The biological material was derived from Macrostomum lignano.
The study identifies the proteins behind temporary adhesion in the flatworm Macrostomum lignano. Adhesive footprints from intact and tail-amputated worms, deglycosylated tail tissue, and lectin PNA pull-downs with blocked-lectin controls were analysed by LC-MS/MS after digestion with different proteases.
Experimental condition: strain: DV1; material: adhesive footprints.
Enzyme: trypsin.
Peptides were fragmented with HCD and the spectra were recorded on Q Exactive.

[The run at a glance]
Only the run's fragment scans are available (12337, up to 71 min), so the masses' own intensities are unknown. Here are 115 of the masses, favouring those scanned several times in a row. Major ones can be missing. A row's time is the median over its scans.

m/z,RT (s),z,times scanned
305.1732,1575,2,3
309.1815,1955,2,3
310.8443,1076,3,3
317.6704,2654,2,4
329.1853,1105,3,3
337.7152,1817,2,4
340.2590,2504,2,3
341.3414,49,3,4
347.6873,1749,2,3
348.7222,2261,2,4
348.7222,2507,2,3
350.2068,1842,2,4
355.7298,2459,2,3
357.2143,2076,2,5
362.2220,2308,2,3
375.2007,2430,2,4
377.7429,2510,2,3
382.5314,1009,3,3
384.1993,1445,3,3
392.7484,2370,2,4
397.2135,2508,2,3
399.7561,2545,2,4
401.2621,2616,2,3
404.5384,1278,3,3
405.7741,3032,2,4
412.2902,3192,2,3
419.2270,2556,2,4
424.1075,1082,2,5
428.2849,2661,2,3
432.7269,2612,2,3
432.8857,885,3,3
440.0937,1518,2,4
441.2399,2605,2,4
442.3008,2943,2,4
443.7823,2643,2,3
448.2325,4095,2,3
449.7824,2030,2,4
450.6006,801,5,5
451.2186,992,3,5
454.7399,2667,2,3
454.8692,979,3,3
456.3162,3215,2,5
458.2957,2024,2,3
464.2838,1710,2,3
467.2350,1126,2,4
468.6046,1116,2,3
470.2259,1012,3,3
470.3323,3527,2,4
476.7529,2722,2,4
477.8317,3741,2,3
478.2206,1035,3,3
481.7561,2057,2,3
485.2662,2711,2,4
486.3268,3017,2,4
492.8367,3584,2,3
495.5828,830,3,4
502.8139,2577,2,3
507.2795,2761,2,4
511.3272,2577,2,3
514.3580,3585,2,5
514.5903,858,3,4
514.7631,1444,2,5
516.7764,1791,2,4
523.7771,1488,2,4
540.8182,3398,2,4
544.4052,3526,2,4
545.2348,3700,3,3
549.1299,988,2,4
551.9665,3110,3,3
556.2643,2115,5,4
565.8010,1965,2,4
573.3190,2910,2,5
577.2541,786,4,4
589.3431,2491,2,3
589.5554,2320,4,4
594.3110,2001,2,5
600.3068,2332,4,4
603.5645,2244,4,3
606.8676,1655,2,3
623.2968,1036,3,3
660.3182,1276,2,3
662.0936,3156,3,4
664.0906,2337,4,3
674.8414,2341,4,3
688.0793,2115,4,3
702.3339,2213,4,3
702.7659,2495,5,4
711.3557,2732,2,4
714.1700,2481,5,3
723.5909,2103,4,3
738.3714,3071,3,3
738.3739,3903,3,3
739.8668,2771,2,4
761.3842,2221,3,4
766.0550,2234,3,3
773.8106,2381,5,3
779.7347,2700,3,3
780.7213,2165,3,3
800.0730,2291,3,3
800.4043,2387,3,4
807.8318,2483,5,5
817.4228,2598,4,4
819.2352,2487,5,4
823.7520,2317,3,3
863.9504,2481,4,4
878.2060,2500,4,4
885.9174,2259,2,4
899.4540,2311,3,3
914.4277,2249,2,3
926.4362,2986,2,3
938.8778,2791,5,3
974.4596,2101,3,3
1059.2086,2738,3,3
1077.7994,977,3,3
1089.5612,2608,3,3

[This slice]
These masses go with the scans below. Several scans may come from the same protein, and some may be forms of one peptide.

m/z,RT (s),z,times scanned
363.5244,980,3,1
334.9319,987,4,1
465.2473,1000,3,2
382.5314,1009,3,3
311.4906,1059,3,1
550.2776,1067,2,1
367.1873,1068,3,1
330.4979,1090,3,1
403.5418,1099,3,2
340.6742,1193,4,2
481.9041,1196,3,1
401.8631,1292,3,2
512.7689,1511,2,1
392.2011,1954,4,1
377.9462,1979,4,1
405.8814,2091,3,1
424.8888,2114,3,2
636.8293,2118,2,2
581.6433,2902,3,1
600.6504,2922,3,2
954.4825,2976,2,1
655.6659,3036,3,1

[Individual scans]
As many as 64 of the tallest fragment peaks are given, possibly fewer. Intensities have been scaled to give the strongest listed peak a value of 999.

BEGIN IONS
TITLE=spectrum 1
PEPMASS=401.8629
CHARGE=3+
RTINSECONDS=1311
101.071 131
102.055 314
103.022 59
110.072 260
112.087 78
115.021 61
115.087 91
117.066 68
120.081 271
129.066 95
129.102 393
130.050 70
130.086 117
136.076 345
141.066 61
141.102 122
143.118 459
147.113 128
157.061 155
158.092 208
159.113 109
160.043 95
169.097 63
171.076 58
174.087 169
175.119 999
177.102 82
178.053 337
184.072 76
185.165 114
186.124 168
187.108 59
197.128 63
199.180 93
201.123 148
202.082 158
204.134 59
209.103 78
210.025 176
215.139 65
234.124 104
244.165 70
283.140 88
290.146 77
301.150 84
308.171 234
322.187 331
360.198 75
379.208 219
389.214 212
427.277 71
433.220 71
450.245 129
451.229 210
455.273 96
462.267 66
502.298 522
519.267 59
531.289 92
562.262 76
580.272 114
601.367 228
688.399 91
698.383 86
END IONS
Proposed sequence: [Carbamidomethyl]-IHAASSEEFR (weak, 50%) / IH[Carbamidomethyl]AASSEEFR (very weak, 25%)
Too few site-determining ions to place the modification firmly.
Protein: VWFD domain-containing protein (BOX15_Mlig008746g5, A0A267G4B8), if the peptide is right
Peak annotations, taking the likeliest candidate:
y1 175.119
a1 143.118
y2 322.187
imm. E 102.055
imm. F 120.081
imm. H 110.072
b2 308.171
b3 379.208
y3 451.229
y1-NH3 158.092
b4 450.245
y4 580.272
imm. R-NH3 112.087
y4-H2O 562.262
y3-H2O 433.220
b5-H2O 519.267

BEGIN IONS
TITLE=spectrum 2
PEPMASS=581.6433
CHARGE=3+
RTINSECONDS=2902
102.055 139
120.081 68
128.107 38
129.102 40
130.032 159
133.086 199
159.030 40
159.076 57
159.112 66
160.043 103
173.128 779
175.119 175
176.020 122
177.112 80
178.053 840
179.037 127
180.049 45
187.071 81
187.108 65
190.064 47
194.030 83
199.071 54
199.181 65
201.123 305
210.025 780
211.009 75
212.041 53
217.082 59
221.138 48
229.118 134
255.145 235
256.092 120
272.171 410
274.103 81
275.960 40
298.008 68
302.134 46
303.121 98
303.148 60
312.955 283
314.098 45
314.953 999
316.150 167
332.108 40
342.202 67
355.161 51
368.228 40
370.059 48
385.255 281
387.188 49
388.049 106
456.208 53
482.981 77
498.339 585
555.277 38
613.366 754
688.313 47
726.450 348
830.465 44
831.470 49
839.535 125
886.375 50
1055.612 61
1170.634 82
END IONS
Proposed sequence: SLDASVDSELLDILPR (very strong, 99%)
Protein: VWFD domain-containing protein (BOX15_Mlig008746g5, A0A267G4B8)
Peak annotations:
a2 173.128
y5 613.366
y4 498.339
y2 272.171
y6 726.450
b2 201.123
y3 385.255
y2-NH3 255.145
y1 175.119
b3 316.150
imm. E 102.055
internal LD 229.118
y7 839.535
internal DAS-H2O 256.092
y10 1170.634
internal DA 187.071
internal DAS 274.103
internal LLD 342.202
internal SV-CO 159.112
internal SV 187.108
y9 1055.612
internal SE 217.082
internal AS 159.076
internal SE-H2O 199.071
b5-H2O 456.208
b9-H2O 886.375
b4 387.188
b7 688.313
internal SVD 302.134
internal DSE-H2O 314.098
internal DSE 332.108
y3-NH3 368.228
b6-H2O 555.277

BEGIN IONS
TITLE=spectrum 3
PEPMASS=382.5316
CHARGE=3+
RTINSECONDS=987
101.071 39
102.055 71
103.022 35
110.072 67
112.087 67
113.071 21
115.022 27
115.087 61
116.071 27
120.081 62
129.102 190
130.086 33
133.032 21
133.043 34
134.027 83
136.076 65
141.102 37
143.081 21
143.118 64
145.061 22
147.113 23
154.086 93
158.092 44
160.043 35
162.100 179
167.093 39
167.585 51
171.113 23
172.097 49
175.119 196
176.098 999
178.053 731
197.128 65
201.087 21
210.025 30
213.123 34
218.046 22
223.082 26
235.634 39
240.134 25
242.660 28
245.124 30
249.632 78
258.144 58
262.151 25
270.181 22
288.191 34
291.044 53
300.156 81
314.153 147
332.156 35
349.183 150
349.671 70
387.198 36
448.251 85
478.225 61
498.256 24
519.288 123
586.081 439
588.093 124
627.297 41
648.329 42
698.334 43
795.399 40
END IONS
Proposed sequence: [Carbamidomethyl]-RHFEAVSSR (weak, 45%) / RH[Carbamidomethyl]FEAVSSR (very weak, 25%)
Too few site-determining ions to place the modification firmly.
Protein: VWFD domain-containing protein (BOX15_Mlig008746g5, A0A267G4B8), if the peptide is right
Peak annotations, taking the likeliest candidate:
b2++ 176.098
y1 175.119
y3 349.183
b4++ 314.153
y5 519.288
y4 448.251
internal EAV 300.156
b3++ 249.632
imm. E 102.055
b5++ 349.671
imm. H 110.072
imm. R-NH3 112.087
internal AV-CO 143.118
imm. F 120.081
internal AVS 258.144
b2-NH3++ 167.585
y1-NH3 158.092
b5 698.334
y6 648.329
b4 627.297
y7 795.399
b2-H2O++ 167.093
y3-NH3 332.156
y2-NH3 245.124
y2 262.151
internal AVS-H2O 240.134
b3 498.256
internal AV 171.113
internal EA 201.087

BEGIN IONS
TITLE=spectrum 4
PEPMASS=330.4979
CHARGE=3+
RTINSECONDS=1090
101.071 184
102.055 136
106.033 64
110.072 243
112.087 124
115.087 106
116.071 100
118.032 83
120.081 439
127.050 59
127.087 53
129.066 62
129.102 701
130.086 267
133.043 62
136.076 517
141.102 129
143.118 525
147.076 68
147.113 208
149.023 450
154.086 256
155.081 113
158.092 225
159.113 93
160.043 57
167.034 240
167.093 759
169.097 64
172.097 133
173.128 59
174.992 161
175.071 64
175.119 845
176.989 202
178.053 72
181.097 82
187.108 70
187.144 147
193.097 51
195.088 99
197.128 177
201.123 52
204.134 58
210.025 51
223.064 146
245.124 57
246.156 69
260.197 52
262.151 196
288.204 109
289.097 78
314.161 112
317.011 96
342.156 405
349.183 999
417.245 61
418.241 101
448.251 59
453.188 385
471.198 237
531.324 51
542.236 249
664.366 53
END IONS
Proposed sequence: H[Carbamidomethyl]FEAVSSR (moderate, 70%) / [Carbamidomethyl]-HFEAVSSR (very weak, 20%)
Too few site-determining ions to place the modification firmly.
Protein: VWFD domain-containing protein (BOX15_Mlig008746g5, A0A267G4B8)
Peak annotations, taking the likeliest candidate:
y3 349.183
y1 175.119
a1 167.093
imm. F 120.081
b2 342.156
b3-H2O 453.188
b4 542.236
imm. H 110.072
b3 471.198
y1-NH3 158.092
y2 262.151
imm. E 102.055
imm. R-NH3 112.087
a2 314.161
internal VS-CO 159.113
internal VS 187.108
internal SS-CO 147.076
internal VS-H2O 169.097
internal SS 175.071
y4 448.251
y2-NH3 245.124

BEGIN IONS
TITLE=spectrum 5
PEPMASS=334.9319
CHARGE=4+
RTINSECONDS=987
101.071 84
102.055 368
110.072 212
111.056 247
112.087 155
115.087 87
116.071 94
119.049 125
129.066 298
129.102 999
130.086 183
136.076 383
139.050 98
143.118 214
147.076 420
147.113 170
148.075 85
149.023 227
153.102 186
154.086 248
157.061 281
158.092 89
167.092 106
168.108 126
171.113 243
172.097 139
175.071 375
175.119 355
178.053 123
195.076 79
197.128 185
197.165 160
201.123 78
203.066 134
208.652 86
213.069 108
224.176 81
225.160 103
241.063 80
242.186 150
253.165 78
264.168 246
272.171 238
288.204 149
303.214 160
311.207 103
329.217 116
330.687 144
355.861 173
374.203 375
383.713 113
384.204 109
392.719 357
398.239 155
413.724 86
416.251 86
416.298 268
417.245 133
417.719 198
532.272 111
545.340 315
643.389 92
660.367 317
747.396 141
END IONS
Proposed sequence: KLSSSSSDELRK (very strong, 99%)
Protein: VWFD domain-containing protein (BOX15_Mlig008746g5, A0A267G4B8)
Peak annotations:
y1-H2O 129.102
y6++ 374.203
imm. E 102.055
y5 660.367
y4 545.340
y3 416.298
y4-H2O++ 264.168
y7++ 417.719
y1-NH3 130.086
y1 147.113
y2 303.214
imm. R-NH3 112.087
b4-H2O 398.239
b2 242.186
y5++ 330.687
y6 747.396
b3 329.217
b2-NH3 225.160
b3-H2O 311.207
b4 416.251
y3++ 208.652
b2-H2O 224.176

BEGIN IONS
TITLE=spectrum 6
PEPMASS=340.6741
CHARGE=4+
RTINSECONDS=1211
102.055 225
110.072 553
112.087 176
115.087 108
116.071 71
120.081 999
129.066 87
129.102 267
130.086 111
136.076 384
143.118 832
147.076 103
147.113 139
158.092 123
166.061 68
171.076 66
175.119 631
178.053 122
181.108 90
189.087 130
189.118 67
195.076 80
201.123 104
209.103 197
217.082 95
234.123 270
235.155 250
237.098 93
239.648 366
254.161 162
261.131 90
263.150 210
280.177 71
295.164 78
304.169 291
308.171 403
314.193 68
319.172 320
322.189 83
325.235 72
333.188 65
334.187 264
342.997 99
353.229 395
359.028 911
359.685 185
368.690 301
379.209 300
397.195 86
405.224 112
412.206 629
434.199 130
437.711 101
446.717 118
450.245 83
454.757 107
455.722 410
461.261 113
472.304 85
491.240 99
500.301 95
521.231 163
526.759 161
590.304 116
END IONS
Proposed sequence: [Carbamidomethyl]-IHAASSEEFRR (moderate, 65%) / IH[Carbamidomethyl]AASSEEFRR (very weak, 25%)
Too few site-determining ions to place the modification firmly.
Protein: VWFD domain-containing protein (BOX15_Mlig008746g5, A0A267G4B8)
Peak annotations, taking the likeliest candidate:
imm. F 120.081
a1 143.118
y1 175.119
y6++ 412.206
imm. H 110.072
y7++ 455.722
b2 308.171
y3++ 239.648
y5++ 368.690
b3 379.209
y4++ 304.169
imm. E 102.055
internal HA 209.103
y5-H2O++ 359.685
imm. R-NH3 112.087
y9++ 526.759
internal SE-CO 189.087
y1-NH3 158.092
y7-H2O++ 446.717
y4-NH3 590.304
y3-NH3 461.261
y8++ 491.240
internal SE 217.082
internal HA-CO 181.108
y10+++ 397.195
b4 450.245
y4-H2O++ 295.164
a2 280.177
y2-NH3 314.193

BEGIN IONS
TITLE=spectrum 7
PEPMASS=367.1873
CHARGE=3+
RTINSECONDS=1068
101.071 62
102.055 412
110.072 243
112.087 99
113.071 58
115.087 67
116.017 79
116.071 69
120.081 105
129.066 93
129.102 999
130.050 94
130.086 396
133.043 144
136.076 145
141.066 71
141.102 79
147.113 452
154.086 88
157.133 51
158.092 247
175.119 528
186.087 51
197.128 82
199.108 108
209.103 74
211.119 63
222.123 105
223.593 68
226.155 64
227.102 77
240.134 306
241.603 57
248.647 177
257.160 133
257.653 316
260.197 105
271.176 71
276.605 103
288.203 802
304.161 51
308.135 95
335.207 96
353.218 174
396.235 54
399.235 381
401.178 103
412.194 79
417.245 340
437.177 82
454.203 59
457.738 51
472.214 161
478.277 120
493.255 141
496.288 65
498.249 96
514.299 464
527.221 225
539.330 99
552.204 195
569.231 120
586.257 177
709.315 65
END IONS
Proposed sequence: NAREDPELR (very strong, 99%)
Protein: VWFD domain-containing protein (BOX15_Mlig008746g5, A0A267G4B8)
Peak annotations:
y2 288.203
y1 175.119
y4 514.299
imm. E 102.055
y3-H2O 399.235
y3 417.245
y4++ 257.653
a2 158.092
b5 586.257
y4-H2O++ 248.647
internal ARED 472.214
y8++ 493.255
b5-NH3 569.231
internal RED 401.178
imm. R-NH3 112.087
y2-NH3 271.176
y4-H2O 496.288
b4-NH3 454.203
y7++ 457.738
b2 186.087

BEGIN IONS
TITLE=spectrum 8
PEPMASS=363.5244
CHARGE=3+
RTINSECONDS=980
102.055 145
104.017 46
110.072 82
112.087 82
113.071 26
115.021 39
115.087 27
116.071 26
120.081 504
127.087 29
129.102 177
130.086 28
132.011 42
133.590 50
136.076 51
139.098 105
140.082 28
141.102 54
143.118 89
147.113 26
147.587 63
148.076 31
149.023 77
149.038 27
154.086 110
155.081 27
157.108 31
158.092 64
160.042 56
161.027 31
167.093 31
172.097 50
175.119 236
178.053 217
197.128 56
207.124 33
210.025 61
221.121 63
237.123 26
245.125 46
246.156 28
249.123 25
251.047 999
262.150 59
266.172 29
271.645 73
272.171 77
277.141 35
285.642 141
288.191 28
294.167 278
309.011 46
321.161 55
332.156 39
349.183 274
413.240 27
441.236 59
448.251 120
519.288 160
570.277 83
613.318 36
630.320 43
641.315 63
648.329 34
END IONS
Proposed sequence: RHFEAVSSR (very strong, 99%)
Protein: VWFD domain-containing protein (BOX15_Mlig008746g5, A0A267G4B8)
Peak annotations:
imm. F 120.081
b2 294.167
y3 349.183
y1 175.119
y5 519.288
imm. E 102.055
b4++ 285.642
y4 448.251
b4 570.277
imm. H 110.072
imm. R-NH3 112.087
y1-NH3 158.092
b2++ 147.587
b3++ 221.121
b5 641.315
y2 262.150
b3 441.236
b5++ 321.161
y2-NH3 245.125
y6-H2O 630.320
y3-NH3 332.156
a5 613.318
b2-NH3 277.141
y6 648.329
y1-H2O 157.108
a2 266.172
a3 413.240

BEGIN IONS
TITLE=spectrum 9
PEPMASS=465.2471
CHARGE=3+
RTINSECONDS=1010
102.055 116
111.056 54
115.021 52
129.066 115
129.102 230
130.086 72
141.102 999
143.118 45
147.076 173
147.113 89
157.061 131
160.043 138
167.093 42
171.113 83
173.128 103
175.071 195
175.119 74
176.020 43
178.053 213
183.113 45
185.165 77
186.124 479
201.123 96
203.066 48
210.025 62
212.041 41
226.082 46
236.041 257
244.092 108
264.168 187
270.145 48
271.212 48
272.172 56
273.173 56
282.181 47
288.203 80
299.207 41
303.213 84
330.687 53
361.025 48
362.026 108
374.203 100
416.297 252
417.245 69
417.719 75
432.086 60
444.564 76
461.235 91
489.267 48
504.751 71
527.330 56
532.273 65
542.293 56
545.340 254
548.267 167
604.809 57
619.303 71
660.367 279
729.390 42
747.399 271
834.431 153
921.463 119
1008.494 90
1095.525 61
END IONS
Compared with scan 5, this peptide measures about 57.02 Da heavier. The peaks in common include scan 5's y2, y3, y4, y5, y5++, y6, y6++ and y7++. Moved by the same mass: that scan's b2 to 299.207.
Proposed sequence: [Carbamidomethyl]-KLSSSSSDELRK (strong, 85%)
Protein: VWFD domain-containing protein (BOX15_Mlig008746g5, A0A267G4B8)
Peak annotations:
b2-H2O++ 141.102
b1 186.124
y5 660.367
y6 747.399
y4 545.340
y3 416.297
y1-H2O 129.102
internal SS 175.071
y4-H2O++ 264.168
internal SS-CO 147.076
y10++ 548.267
y7 834.431
internal SS-H2O 157.061
y8 921.463
imm. E 102.055
internal LS-CO 173.128
y6++ 374.203
internal LS 201.123
y8++ 461.235
y9 1008.494
y1 147.113
y2 303.213
y7++ 417.719
y1-NH3 130.086
y9++ 504.751
y10 1095.525
y11++ 604.809
y4-H2O 527.330
y4++ 273.173
b5-H2O 542.293
y5++ 330.687
internal SD 203.066
a2 271.212
b2-NH3 282.181
internal LS-H2O 183.113
y6-H2O 729.390
b2 299.207

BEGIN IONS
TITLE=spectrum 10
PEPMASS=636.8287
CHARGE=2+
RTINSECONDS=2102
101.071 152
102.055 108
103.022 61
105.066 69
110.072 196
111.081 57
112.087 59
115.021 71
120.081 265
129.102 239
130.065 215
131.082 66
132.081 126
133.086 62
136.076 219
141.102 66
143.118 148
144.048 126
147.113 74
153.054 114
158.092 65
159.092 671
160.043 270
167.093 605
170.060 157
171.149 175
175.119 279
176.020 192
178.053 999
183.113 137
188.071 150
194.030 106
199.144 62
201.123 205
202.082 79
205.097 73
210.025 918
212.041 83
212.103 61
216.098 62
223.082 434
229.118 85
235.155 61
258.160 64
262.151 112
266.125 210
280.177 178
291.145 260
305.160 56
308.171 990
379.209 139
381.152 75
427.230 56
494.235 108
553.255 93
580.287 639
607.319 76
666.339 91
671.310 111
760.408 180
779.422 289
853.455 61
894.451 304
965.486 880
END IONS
Proposed sequence: IH[Carbamidomethyl]ADLIAC[Carbamidomethyl]FR (moderate, 75%)
Protein: VWFD domain-containing protein (BOX15_Mlig008746g5, A0A267G4B8), if the peptide is right
Peak annotations:
b2 308.171
y8 965.486
y9++ 580.287
y7 894.451
y6 779.422
y1 175.119
imm. F 120.081
imm. H 110.072
a2 280.177
b3 379.209
b4 494.235
y4 553.255
y5 666.339
b5 607.319
internal H[Carbamidomethyl]AD 381.152
y1-NH3 158.092
imm. R-NH3 112.087
y2-NH3 305.160

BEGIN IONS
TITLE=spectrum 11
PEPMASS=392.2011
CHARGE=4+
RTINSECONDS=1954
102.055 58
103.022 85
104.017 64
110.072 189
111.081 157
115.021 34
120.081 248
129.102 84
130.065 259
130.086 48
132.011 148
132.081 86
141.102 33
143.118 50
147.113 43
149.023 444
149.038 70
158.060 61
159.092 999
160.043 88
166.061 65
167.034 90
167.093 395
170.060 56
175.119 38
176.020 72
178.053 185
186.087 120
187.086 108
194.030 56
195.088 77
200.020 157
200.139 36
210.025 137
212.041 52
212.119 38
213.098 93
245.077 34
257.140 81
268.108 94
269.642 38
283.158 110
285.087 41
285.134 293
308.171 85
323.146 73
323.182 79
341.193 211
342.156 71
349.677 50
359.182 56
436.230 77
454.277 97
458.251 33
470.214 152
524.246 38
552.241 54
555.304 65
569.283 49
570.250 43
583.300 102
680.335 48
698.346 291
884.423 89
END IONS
Proposed sequence: VFHGQLWDELH[Carbamidomethyl]K (strong, 90%)
Protein: VWFD domain-containing protein (BOX15_Mlig008746g5, A0A267G4B8)
Peak annotations:
imm. W 159.092
y5 698.346
imm. F 120.081
y2 341.193
imm. H 110.072
internal FHGQ 470.214
y4-H2O++ 283.158
y3 454.277
y6 884.423
y1-H2O 129.102
y2-H2O 323.182
internal HGQL 436.230
internal HGQ 323.146
internal FHG 342.156
imm. E 102.055
internal DELH[Carbamidomethyl] 552.241
y5++ 349.677
b5 569.283
y1-NH3 130.086
y5-H2O 680.335
y1 147.113

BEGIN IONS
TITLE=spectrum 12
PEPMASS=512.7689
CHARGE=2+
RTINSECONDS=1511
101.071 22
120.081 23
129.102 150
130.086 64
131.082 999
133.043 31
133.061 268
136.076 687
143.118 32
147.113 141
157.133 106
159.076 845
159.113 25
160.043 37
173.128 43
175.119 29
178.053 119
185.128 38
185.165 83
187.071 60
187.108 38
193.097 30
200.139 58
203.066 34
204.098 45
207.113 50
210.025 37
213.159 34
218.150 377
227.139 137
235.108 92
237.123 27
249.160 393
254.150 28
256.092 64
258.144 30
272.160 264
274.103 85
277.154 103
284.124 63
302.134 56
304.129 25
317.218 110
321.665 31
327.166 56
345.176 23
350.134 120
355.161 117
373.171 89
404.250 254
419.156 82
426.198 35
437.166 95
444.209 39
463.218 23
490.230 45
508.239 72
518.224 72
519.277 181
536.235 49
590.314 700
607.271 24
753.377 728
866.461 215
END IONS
Proposed sequence: SALYADSVAK (very strong, 99%)
Protein: VWFD domain-containing protein (BOX15_Mlig008746g5, A0A267G4B8)
Peak annotations:
a2 131.082
b2 159.076
y7 753.377
y6 590.314
imm. Y 136.076
internal LY-CO 249.160
y2 218.150
b3 272.160
y4 404.250
y8 866.461
y5 519.277
y1-H2O 129.102
y1 147.113
internal YAD 350.134
y3 317.218
internal AL-CO 157.133
internal LY 277.154
internal YADS 437.166
internal YA 235.108
internal ADSV 373.171
internal ADS 274.103
internal ADS-H2O 256.092
y1-NH3 130.086
internal DSV-H2O 284.124
internal AD 187.071
y2-H2O 200.139
internal DSV 302.134
internal YA-CO 207.113
internal SV 187.108
internal AL 185.128
internal DS 203.066
internal SVA 258.144
b3-H2O 254.150
internal SV-CO 159.113
internal LYAD 463.218

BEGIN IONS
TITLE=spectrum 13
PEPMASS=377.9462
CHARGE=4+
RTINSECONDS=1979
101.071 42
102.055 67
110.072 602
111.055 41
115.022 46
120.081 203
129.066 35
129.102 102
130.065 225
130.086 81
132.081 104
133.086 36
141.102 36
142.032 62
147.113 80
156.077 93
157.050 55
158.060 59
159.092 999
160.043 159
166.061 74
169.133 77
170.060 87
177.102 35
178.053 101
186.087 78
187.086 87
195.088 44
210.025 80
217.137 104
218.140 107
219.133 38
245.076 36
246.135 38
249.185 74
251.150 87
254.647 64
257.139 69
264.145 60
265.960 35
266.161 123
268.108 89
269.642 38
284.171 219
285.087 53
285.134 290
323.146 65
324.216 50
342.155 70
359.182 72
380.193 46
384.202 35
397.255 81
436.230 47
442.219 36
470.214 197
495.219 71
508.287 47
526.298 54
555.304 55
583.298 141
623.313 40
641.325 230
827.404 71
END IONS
Compared with scan 11, this peptide measures about 57.02 Da lighter. The peaks in common include that scan's y1. Moved by the same mass: scan 11's y2 to 284.171, y3 to 397.255, y5 to 641.325, y6 to 827.404.
Proposed sequence: VFHGQLWDELHK (very strong, 99%)
Protein: VWFD domain-containing protein (BOX15_Mlig008746g5, A0A267G4B8)
Peak annotations:
imm. W 159.092
imm. H 110.072
internal FH 285.134
y5 641.325
y2 284.171
imm. F 120.081
internal FHGQ 470.214
y2-H2O 266.161
y1-H2O 129.102
internal LH 251.150
y1-NH3 130.086
y3 397.255
y1 147.113
internal GQ 186.087
internal DELH 495.219
y6 827.404
internal FHG 342.155
internal FH-CO 257.139
imm. E 102.055
internal HGQ 323.146
y4-H2O++ 254.647
y4 526.298
internal HGQL 436.230
y4-H2O 508.287
internal ELH 380.193
internal HG 195.088
imm. Q 101.071
y5-H2O 623.313
internal DE 245.076
b3 384.202

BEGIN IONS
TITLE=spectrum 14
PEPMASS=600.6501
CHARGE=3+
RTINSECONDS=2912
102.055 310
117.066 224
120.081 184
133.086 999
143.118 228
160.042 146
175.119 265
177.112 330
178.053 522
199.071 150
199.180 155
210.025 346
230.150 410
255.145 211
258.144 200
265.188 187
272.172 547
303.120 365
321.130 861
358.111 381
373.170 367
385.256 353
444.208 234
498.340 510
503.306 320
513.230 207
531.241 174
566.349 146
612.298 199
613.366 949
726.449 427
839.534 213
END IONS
Compared with scan 2, this peptide measures about 57.02 Da heavier. The peaks in common include scan 2's y1, y2, y3, y4, y5, y6 and y7. Shifted by that mass: scan 2's b2 to 258.144, b3 to 373.170, b4 to 444.208.
Proposed sequence: [Carbamidomethyl]-SLDASVDSELLDILPR (moderate, 70%)
Protein: VWFD domain-containing protein (BOX15_Mlig008746g5, A0A267G4B8), if the peptide is right
Peak annotations:
y5 613.366
y2 272.172
y4 498.340
y6 726.449
a2 230.150
b3 373.170
y3 385.256
imm. E 102.055
y1 175.119
b4 444.208
a1 117.066
y7 839.534
y2-NH3 255.145
b5-H2O 513.230
b2 258.144
b6-H2O 612.298
b5 531.241

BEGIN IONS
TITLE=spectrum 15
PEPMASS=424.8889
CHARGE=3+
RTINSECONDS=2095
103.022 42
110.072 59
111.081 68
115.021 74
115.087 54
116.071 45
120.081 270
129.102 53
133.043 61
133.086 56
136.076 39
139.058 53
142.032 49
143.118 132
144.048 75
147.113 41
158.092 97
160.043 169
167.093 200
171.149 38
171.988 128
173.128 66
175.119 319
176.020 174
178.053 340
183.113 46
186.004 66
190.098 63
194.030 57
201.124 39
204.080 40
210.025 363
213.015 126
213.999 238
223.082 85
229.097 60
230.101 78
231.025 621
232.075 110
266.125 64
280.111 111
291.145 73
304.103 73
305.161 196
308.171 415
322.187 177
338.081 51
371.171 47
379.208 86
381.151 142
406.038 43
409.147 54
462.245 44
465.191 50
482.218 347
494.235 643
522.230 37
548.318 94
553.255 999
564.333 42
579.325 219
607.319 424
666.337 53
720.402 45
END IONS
Proposed sequence: IH[Carbamidomethyl]ADLIAC[Carbamidomethyl]FR (weak, 50%) / [Carbamidomethyl]-IHADLIAC[Carbamidomethyl]FR (very weak, 20%)
Too few site-determining ions to place the modification firmly.
Protein: VWFD domain-containing protein (BOX15_Mlig008746g5, A0A267G4B8), if the peptide is right
Peak annotations, taking the likeliest candidate:
y4 553.255
b4 494.235
b5 607.319
b2 308.171
y3 482.218
y1 175.119
imm. F 120.081
a5 579.325
y2-NH3 305.161
y2 322.187
internal H[Carbamidomethyl]AD 381.151
internal AC[Carbamidomethyl] 232.075
y1-NH3 158.092
b3 379.208
internal H[Carbamidomethyl]A 266.125
imm. C(cam) 133.043
imm. H 110.072
y5 666.337
y3-NH3 465.191
b6 720.402
internal AC[Carbamidomethyl]-CO 204.080

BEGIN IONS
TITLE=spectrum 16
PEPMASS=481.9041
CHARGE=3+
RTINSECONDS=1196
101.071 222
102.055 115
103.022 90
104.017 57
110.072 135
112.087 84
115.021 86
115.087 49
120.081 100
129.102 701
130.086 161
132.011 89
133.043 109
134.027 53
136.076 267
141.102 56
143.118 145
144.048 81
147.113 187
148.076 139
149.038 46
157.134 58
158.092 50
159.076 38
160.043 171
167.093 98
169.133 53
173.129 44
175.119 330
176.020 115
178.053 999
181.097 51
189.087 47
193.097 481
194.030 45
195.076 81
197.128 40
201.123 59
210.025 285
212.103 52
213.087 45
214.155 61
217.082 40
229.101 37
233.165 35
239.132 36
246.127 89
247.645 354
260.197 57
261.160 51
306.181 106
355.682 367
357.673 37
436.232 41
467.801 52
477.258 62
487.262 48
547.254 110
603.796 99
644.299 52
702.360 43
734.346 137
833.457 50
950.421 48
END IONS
Proposed sequence: unidentified

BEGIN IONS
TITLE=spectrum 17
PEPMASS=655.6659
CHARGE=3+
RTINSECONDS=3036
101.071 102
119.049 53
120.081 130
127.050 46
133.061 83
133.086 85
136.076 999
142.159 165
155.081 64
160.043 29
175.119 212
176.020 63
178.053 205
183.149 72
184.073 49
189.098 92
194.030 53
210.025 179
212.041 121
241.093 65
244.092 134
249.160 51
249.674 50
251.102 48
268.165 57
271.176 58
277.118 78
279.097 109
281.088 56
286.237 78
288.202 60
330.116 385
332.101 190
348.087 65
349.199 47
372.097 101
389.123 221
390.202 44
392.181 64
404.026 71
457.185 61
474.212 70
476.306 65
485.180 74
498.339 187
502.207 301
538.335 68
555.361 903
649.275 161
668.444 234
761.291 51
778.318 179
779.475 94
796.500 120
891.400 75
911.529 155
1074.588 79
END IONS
Proposed sequence: [Carbamidomethyl]-NC[Carbamidomethyl]GLFELYDQLGPIIR (strong, 85%)
Protein: VWFD domain-containing protein (BOX15_Mlig008746g5, A0A267G4B8)
Peak annotations:
imm. Y 136.076
y5 555.361
b4 502.207
y6 668.444
b3 389.123
y1 175.119
b2 332.101
y4 498.339
b6 778.318
b5 649.275
y8 911.529
internal DQ 244.092
imm. F 120.081
y7 796.500
internal YD 279.097
imm. Q 101.071
b3-NH3 372.097
y7-NH3 779.475
y9 1074.588
internal FE 277.118
b7 891.400
b4-NH3 485.180
a4 474.212
y5-NH3 538.335
internal GP 155.081
internal LYD 392.181
y2 288.202
y2-NH3 271.176
internal LGP 268.165
b6-NH3 761.291
y4++ 249.674
internal YD-CO 251.102
internal LFE 390.202

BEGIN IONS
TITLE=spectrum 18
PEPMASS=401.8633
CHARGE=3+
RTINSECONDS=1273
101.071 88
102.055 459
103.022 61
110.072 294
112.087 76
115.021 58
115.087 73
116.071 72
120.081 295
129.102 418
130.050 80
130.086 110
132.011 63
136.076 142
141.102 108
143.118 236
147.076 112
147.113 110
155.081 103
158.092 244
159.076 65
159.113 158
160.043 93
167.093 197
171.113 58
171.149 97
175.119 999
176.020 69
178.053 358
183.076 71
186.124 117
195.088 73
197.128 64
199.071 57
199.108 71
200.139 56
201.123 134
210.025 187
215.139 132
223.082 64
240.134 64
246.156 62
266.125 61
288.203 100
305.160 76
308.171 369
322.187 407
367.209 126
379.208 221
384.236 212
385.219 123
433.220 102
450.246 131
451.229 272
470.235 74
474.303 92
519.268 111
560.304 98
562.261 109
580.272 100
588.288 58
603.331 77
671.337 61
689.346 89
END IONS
Proposed sequence: [Carbamidomethyl]-IHAASSEEFR (moderate, 65%) / IH[Carbamidomethyl]AASSEEFR (very weak, 20%)
Too few site-determining ions to place the modification firmly.
Protein: VWFD domain-containing protein (BOX15_Mlig008746g5, A0A267G4B8)
Peak annotations, taking the likeliest candidate:
y1 175.119
imm. E 102.055
y2 322.187
b2 308.171
imm. F 120.081
imm. H 110.072
y3 451.229
y1-NH3 158.092
a1 143.118
b3 379.208
b4 450.246
b5-H2O 519.268
y4-H2O 562.261
y3-H2O 433.220
y4 580.272
imm. R-NH3 112.087
y2-NH3 305.160
internal AS 159.076
b1 171.113

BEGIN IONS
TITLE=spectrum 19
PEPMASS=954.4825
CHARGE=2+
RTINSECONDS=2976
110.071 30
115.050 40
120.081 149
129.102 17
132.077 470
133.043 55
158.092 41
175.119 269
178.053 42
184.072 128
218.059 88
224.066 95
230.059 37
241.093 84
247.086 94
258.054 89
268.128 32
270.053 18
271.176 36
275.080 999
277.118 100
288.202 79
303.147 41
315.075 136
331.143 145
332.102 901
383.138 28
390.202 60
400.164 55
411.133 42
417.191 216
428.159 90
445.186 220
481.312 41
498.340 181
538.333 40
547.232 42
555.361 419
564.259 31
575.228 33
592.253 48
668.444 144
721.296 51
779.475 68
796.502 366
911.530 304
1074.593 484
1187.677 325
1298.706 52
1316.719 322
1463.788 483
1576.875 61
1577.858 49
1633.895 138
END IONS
Relative to scan 17, the neutral mass is about 57.03 Da lighter. Shared peaks include scan 17's y1, y2, y4, y5, y6, y7, y8 and y9. Moved by the same mass: scan 17's b2 to 275.080, b3 to 332.102, b4 to 445.186, b5 to 592.253, b6 to 721.296.
Proposed sequence: NC[Carbamidomethyl]GLFELYDQLGPIIR (very strong, 99%)
Protein: VWFD domain-containing protein (BOX15_Mlig008746g5, A0A267G4B8)
Peak annotations:
b2 275.080
b3 332.102
y9 1074.593
y12 1463.788
y5 555.361
y7 796.502
y10 1187.677
y11 1316.719
y8 911.530
y1 175.119
b4 445.186
a4 417.191
y4 498.340
imm. F 120.081
internal C[Carbamidomethyl]GL 331.143
y6 668.444
y14 1633.895
b3-NH3 315.075
internal FE 277.118
a2 247.086
b4-NH3 428.159
b2-NH3 258.054
internal C[Carbamidomethyl]G 218.059
y2 288.202
y7-NH3 779.475
y13 1576.875
internal LFE 390.202
imm. C(cam) 133.043
y11-H2O 1298.706
b6 721.296
b5 592.253
y4-NH3 481.312
y1-NH3 158.092
y5-NH3 538.333
y2-NH3 271.176
b5-NH3 575.228
a5 564.259

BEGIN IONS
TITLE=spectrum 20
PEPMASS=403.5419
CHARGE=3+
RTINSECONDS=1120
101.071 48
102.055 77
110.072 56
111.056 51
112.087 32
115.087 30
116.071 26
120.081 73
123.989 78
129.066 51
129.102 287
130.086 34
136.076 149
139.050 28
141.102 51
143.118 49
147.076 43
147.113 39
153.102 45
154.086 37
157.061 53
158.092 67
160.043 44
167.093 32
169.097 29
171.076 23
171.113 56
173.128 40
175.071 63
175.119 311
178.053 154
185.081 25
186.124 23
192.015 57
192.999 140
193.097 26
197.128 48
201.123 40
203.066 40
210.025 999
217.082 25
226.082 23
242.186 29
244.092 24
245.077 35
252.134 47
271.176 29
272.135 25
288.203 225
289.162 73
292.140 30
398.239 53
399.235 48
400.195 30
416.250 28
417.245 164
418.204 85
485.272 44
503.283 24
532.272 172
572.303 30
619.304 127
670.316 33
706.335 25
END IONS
Against scan 5, the neutral mass is about 128.09 Da lighter. Shared peaks include scan 5's b2 and b4. Shifted by that mass: scan 5's y2 to 175.119 (y1 here), y3 to 288.203 (y2 here), y4 to 417.245 (y3 here), y5 to 532.272 (y4 here), y6 to 619.304 (y5 here).
Proposed sequence: KLSSSSSDELR (very strong, 99%)
Protein: VWFD domain-containing protein (BOX15_Mlig008746g5, A0A267G4B8)
Peak annotations:
y1 175.119
y2 288.203
y4 532.272
y3 417.245
y5 619.304
imm. E 102.055
y1-NH3 158.092
b4-H2O 398.239
y3-H2O 399.235
b5-H2O 485.272
imm. R-NH3 112.087
b6-H2O 572.303
y2-NH3 271.176
b2 242.186
b4 416.250
y6 706.335
b5 503.283

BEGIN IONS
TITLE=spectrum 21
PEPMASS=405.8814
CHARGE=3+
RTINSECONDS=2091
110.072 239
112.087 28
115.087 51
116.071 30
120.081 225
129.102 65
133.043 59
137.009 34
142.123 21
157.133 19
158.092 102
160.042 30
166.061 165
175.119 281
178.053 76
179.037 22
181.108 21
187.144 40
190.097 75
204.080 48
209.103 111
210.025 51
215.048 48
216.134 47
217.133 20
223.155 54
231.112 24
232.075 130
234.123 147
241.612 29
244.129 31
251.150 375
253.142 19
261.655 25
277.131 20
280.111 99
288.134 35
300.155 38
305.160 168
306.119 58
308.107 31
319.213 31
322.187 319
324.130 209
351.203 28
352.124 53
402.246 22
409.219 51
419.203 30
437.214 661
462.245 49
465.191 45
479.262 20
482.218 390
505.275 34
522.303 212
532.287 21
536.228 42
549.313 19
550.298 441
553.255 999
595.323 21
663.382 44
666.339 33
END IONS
Proposed sequence: IHADLIAC[Carbamidomethyl]FR (very strong, 99%)
Protein: VWFD domain-containing protein (BOX15_Mlig008746g5, A0A267G4B8)
Peak annotations:
y4 553.255
b4 437.214
b5 550.298
y3 482.218
b2 251.150
b3 322.187
y1 175.119
imm. H 110.072
imm. F 120.081
a5 522.303
internal HAD 324.130
y2-NH3 305.160
internal AC[Carbamidomethyl] 232.075
internal HA 209.103
y1-NH3 158.092
internal C[Carbamidomethyl]F-CO 280.111
imm. C(cam) 133.043
a2 223.155
a4 409.219
internal AC[Carbamidomethyl]-CO 204.080
y3-NH3 465.191
b6 663.382
y4-NH3 536.228
internal ADL 300.155
y5 666.339
internal C[Carbamidomethyl]F 308.107
b4-H2O 419.203
y3++ 241.612
imm. R-NH3 112.087
internal HA-CO 181.108
b5-H2O 532.287
y4++ 277.131

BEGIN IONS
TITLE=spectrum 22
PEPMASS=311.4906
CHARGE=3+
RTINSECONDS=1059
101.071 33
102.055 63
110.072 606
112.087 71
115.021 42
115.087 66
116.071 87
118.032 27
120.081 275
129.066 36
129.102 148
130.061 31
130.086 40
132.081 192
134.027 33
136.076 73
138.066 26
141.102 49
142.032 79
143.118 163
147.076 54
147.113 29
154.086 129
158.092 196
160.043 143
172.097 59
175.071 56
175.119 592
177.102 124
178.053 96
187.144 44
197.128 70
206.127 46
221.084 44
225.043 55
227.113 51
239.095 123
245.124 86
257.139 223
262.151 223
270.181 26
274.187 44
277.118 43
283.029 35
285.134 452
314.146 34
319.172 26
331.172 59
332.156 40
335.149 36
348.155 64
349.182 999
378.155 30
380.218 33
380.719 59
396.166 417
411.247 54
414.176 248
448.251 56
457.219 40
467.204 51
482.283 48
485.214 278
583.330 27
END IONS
Relative to scan 8, this peptide measures about 156.10 Da lighter. The peaks in common include scan 8's y1, y2, y3 and y4. Moved by the same mass: that scan's b3 to 285.134 (b2 here), b4 to 414.176 (b3 here), b5 to 485.214 (b4 here).
Proposed sequence: HFEAVSSR (very strong, 99%)
Protein: VWFD domain-containing protein (BOX15_Mlig008746g5, A0A267G4B8)
Peak annotations:
y3 349.182
imm. H 110.072
y1 175.119
b2 285.134
b3-H2O 396.166
b4 485.214
imm. F 120.081
b3 414.176
a2 257.139
y2 262.151
y1-NH3 158.092
y2-NH3 245.124
imm. R-NH3 112.087
internal FEA 348.155
imm. E 102.055
y3-H2O 331.172
y4 448.251
internal SS 175.071
internal SS-CO 147.076
b4-H2O 467.204
internal FE 277.118
a4 457.219
y3-NH3 332.156

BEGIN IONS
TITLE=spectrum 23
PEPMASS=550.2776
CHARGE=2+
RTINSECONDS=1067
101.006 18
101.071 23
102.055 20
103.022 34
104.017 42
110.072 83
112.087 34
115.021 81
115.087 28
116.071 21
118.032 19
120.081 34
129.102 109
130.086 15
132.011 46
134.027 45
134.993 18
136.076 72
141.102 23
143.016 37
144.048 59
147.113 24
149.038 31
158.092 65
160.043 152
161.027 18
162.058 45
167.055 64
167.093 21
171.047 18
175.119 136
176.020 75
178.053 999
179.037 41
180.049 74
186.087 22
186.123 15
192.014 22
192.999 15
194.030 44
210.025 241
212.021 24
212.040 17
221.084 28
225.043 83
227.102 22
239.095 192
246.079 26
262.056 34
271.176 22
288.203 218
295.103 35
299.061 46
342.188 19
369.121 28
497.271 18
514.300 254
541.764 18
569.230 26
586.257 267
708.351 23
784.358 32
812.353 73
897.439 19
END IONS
Same neutral mass as scan 7, in a different charge state and at about the same time. The peaks in common include scan 7's b2, b5, y1, y2 and y4.
Proposed sequence: NAREDPELR (strong, 95%)
Protein: VWFD domain-containing protein (BOX15_Mlig008746g5, A0A267G4B8)
Peak annotations:
b5 586.257
y4 514.300
y2 288.203
y1 175.119
b7 812.353
a2 158.092
imm. R-NH3 112.087
a7 784.358
b5-NH3 569.230
y2-NH3 271.176
b2 186.087
imm. E 102.055
y7-NH3 897.439
b3 342.188
y4-NH3 497.271
parent-NH3++ 541.764

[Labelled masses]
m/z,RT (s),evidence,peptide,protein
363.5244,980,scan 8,RHFEAVSSR,VWFD domain-containing protein (A0A267G4B8)
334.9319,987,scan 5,KLSSSSSDELRK,VWFD domain-containing protein (A0A267G4B8)
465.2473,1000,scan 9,[Carbamidomethyl]-KLSSSSSDELRK,VWFD domain-containing protein (A0A267G4B8)
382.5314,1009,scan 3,[Carbamidomethyl]-RHFEAVSSR (only a guess),"VWFD domain-containing protein (A0A267G4B8), if the peptide is right"
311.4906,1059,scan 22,HFEAVSSR,VWFD domain-containing protein (A0A267G4B8)
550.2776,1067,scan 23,NAREDPELR,VWFD domain-containing protein (A0A267G4B8)
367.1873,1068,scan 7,NAREDPELR,VWFD domain-containing protein (A0A267G4B8)
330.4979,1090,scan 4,H[Carbamidomethyl]FEAVSSR (site uncertain),VWFD domain-containing protein (A0A267G4B8)
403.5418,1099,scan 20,KLSSSSSDELR,VWFD domain-containing protein (A0A267G4B8)
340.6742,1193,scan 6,[Carbamidomethyl]-IHAASSEEFRR (site uncertain),VWFD domain-containing protein (A0A267G4B8)
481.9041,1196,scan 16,unknown,-
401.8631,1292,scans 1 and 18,[Carbamidomethyl]-IHAASSEEFR (site uncertain),VWFD domain-containing protein (A0A267G4B8)
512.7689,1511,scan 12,SALYADSVAK,VWFD domain-containing protein (A0A267G4B8)
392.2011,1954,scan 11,VFHGQLWDELH[Carbamidomethyl]K,VWFD domain-containing protein (A0A267G4B8)
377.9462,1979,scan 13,VFHGQLWDELHK,VWFD domain-containing protein (A0A267G4B8)
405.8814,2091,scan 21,IHADLIAC[Carbamidomethyl]FR,VWFD domain-containing protein (A0A267G4B8)
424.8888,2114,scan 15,IH[Carbamidomethyl]ADLIAC[Carbamidomethyl]FR (uncertain),"VWFD domain-containing protein (A0A267G4B8), if the peptide is right"
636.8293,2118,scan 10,IH[Carbamidomethyl]ADLIAC[Carbamidomethyl]FR (uncertain),"VWFD domain-containing protein (A0A267G4B8), if the peptide is right"
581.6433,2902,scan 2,SLDASVDSELLDILPR,VWFD domain-containing protein (A0A267G4B8)
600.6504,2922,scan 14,[Carbamidomethyl]-SLDASVDSELLDILPR (uncertain),"VWFD domain-containing protein (A0A267G4B8), if the peptide is right"
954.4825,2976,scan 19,NC[Carbamidomethyl]GLFELYDQLGPIIR,VWFD domain-containing protein (A0A267G4B8)
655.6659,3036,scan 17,[Carbamidomethyl]-NC[Carbamidomethyl]GLFELYDQLGPIIR,VWFD domain-containing protein (A0A267G4B8)

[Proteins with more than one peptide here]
- Scans 2, 4, 5, 6, 7, 8, 9, 11, 12, 13, 17, 18, 19, 20, 21, 22 and 23: 12 peptides of VWFD domain-containing protein (BOX15_Mlig008746g5, A0A267G4B8). These scans cover residues 601-611, 637-652, 704-731, 810-821, 879-888, 896-911 and 938-949 of its 2152 residues. Scans 1, 3, 10, 14 and 15 may belong here too.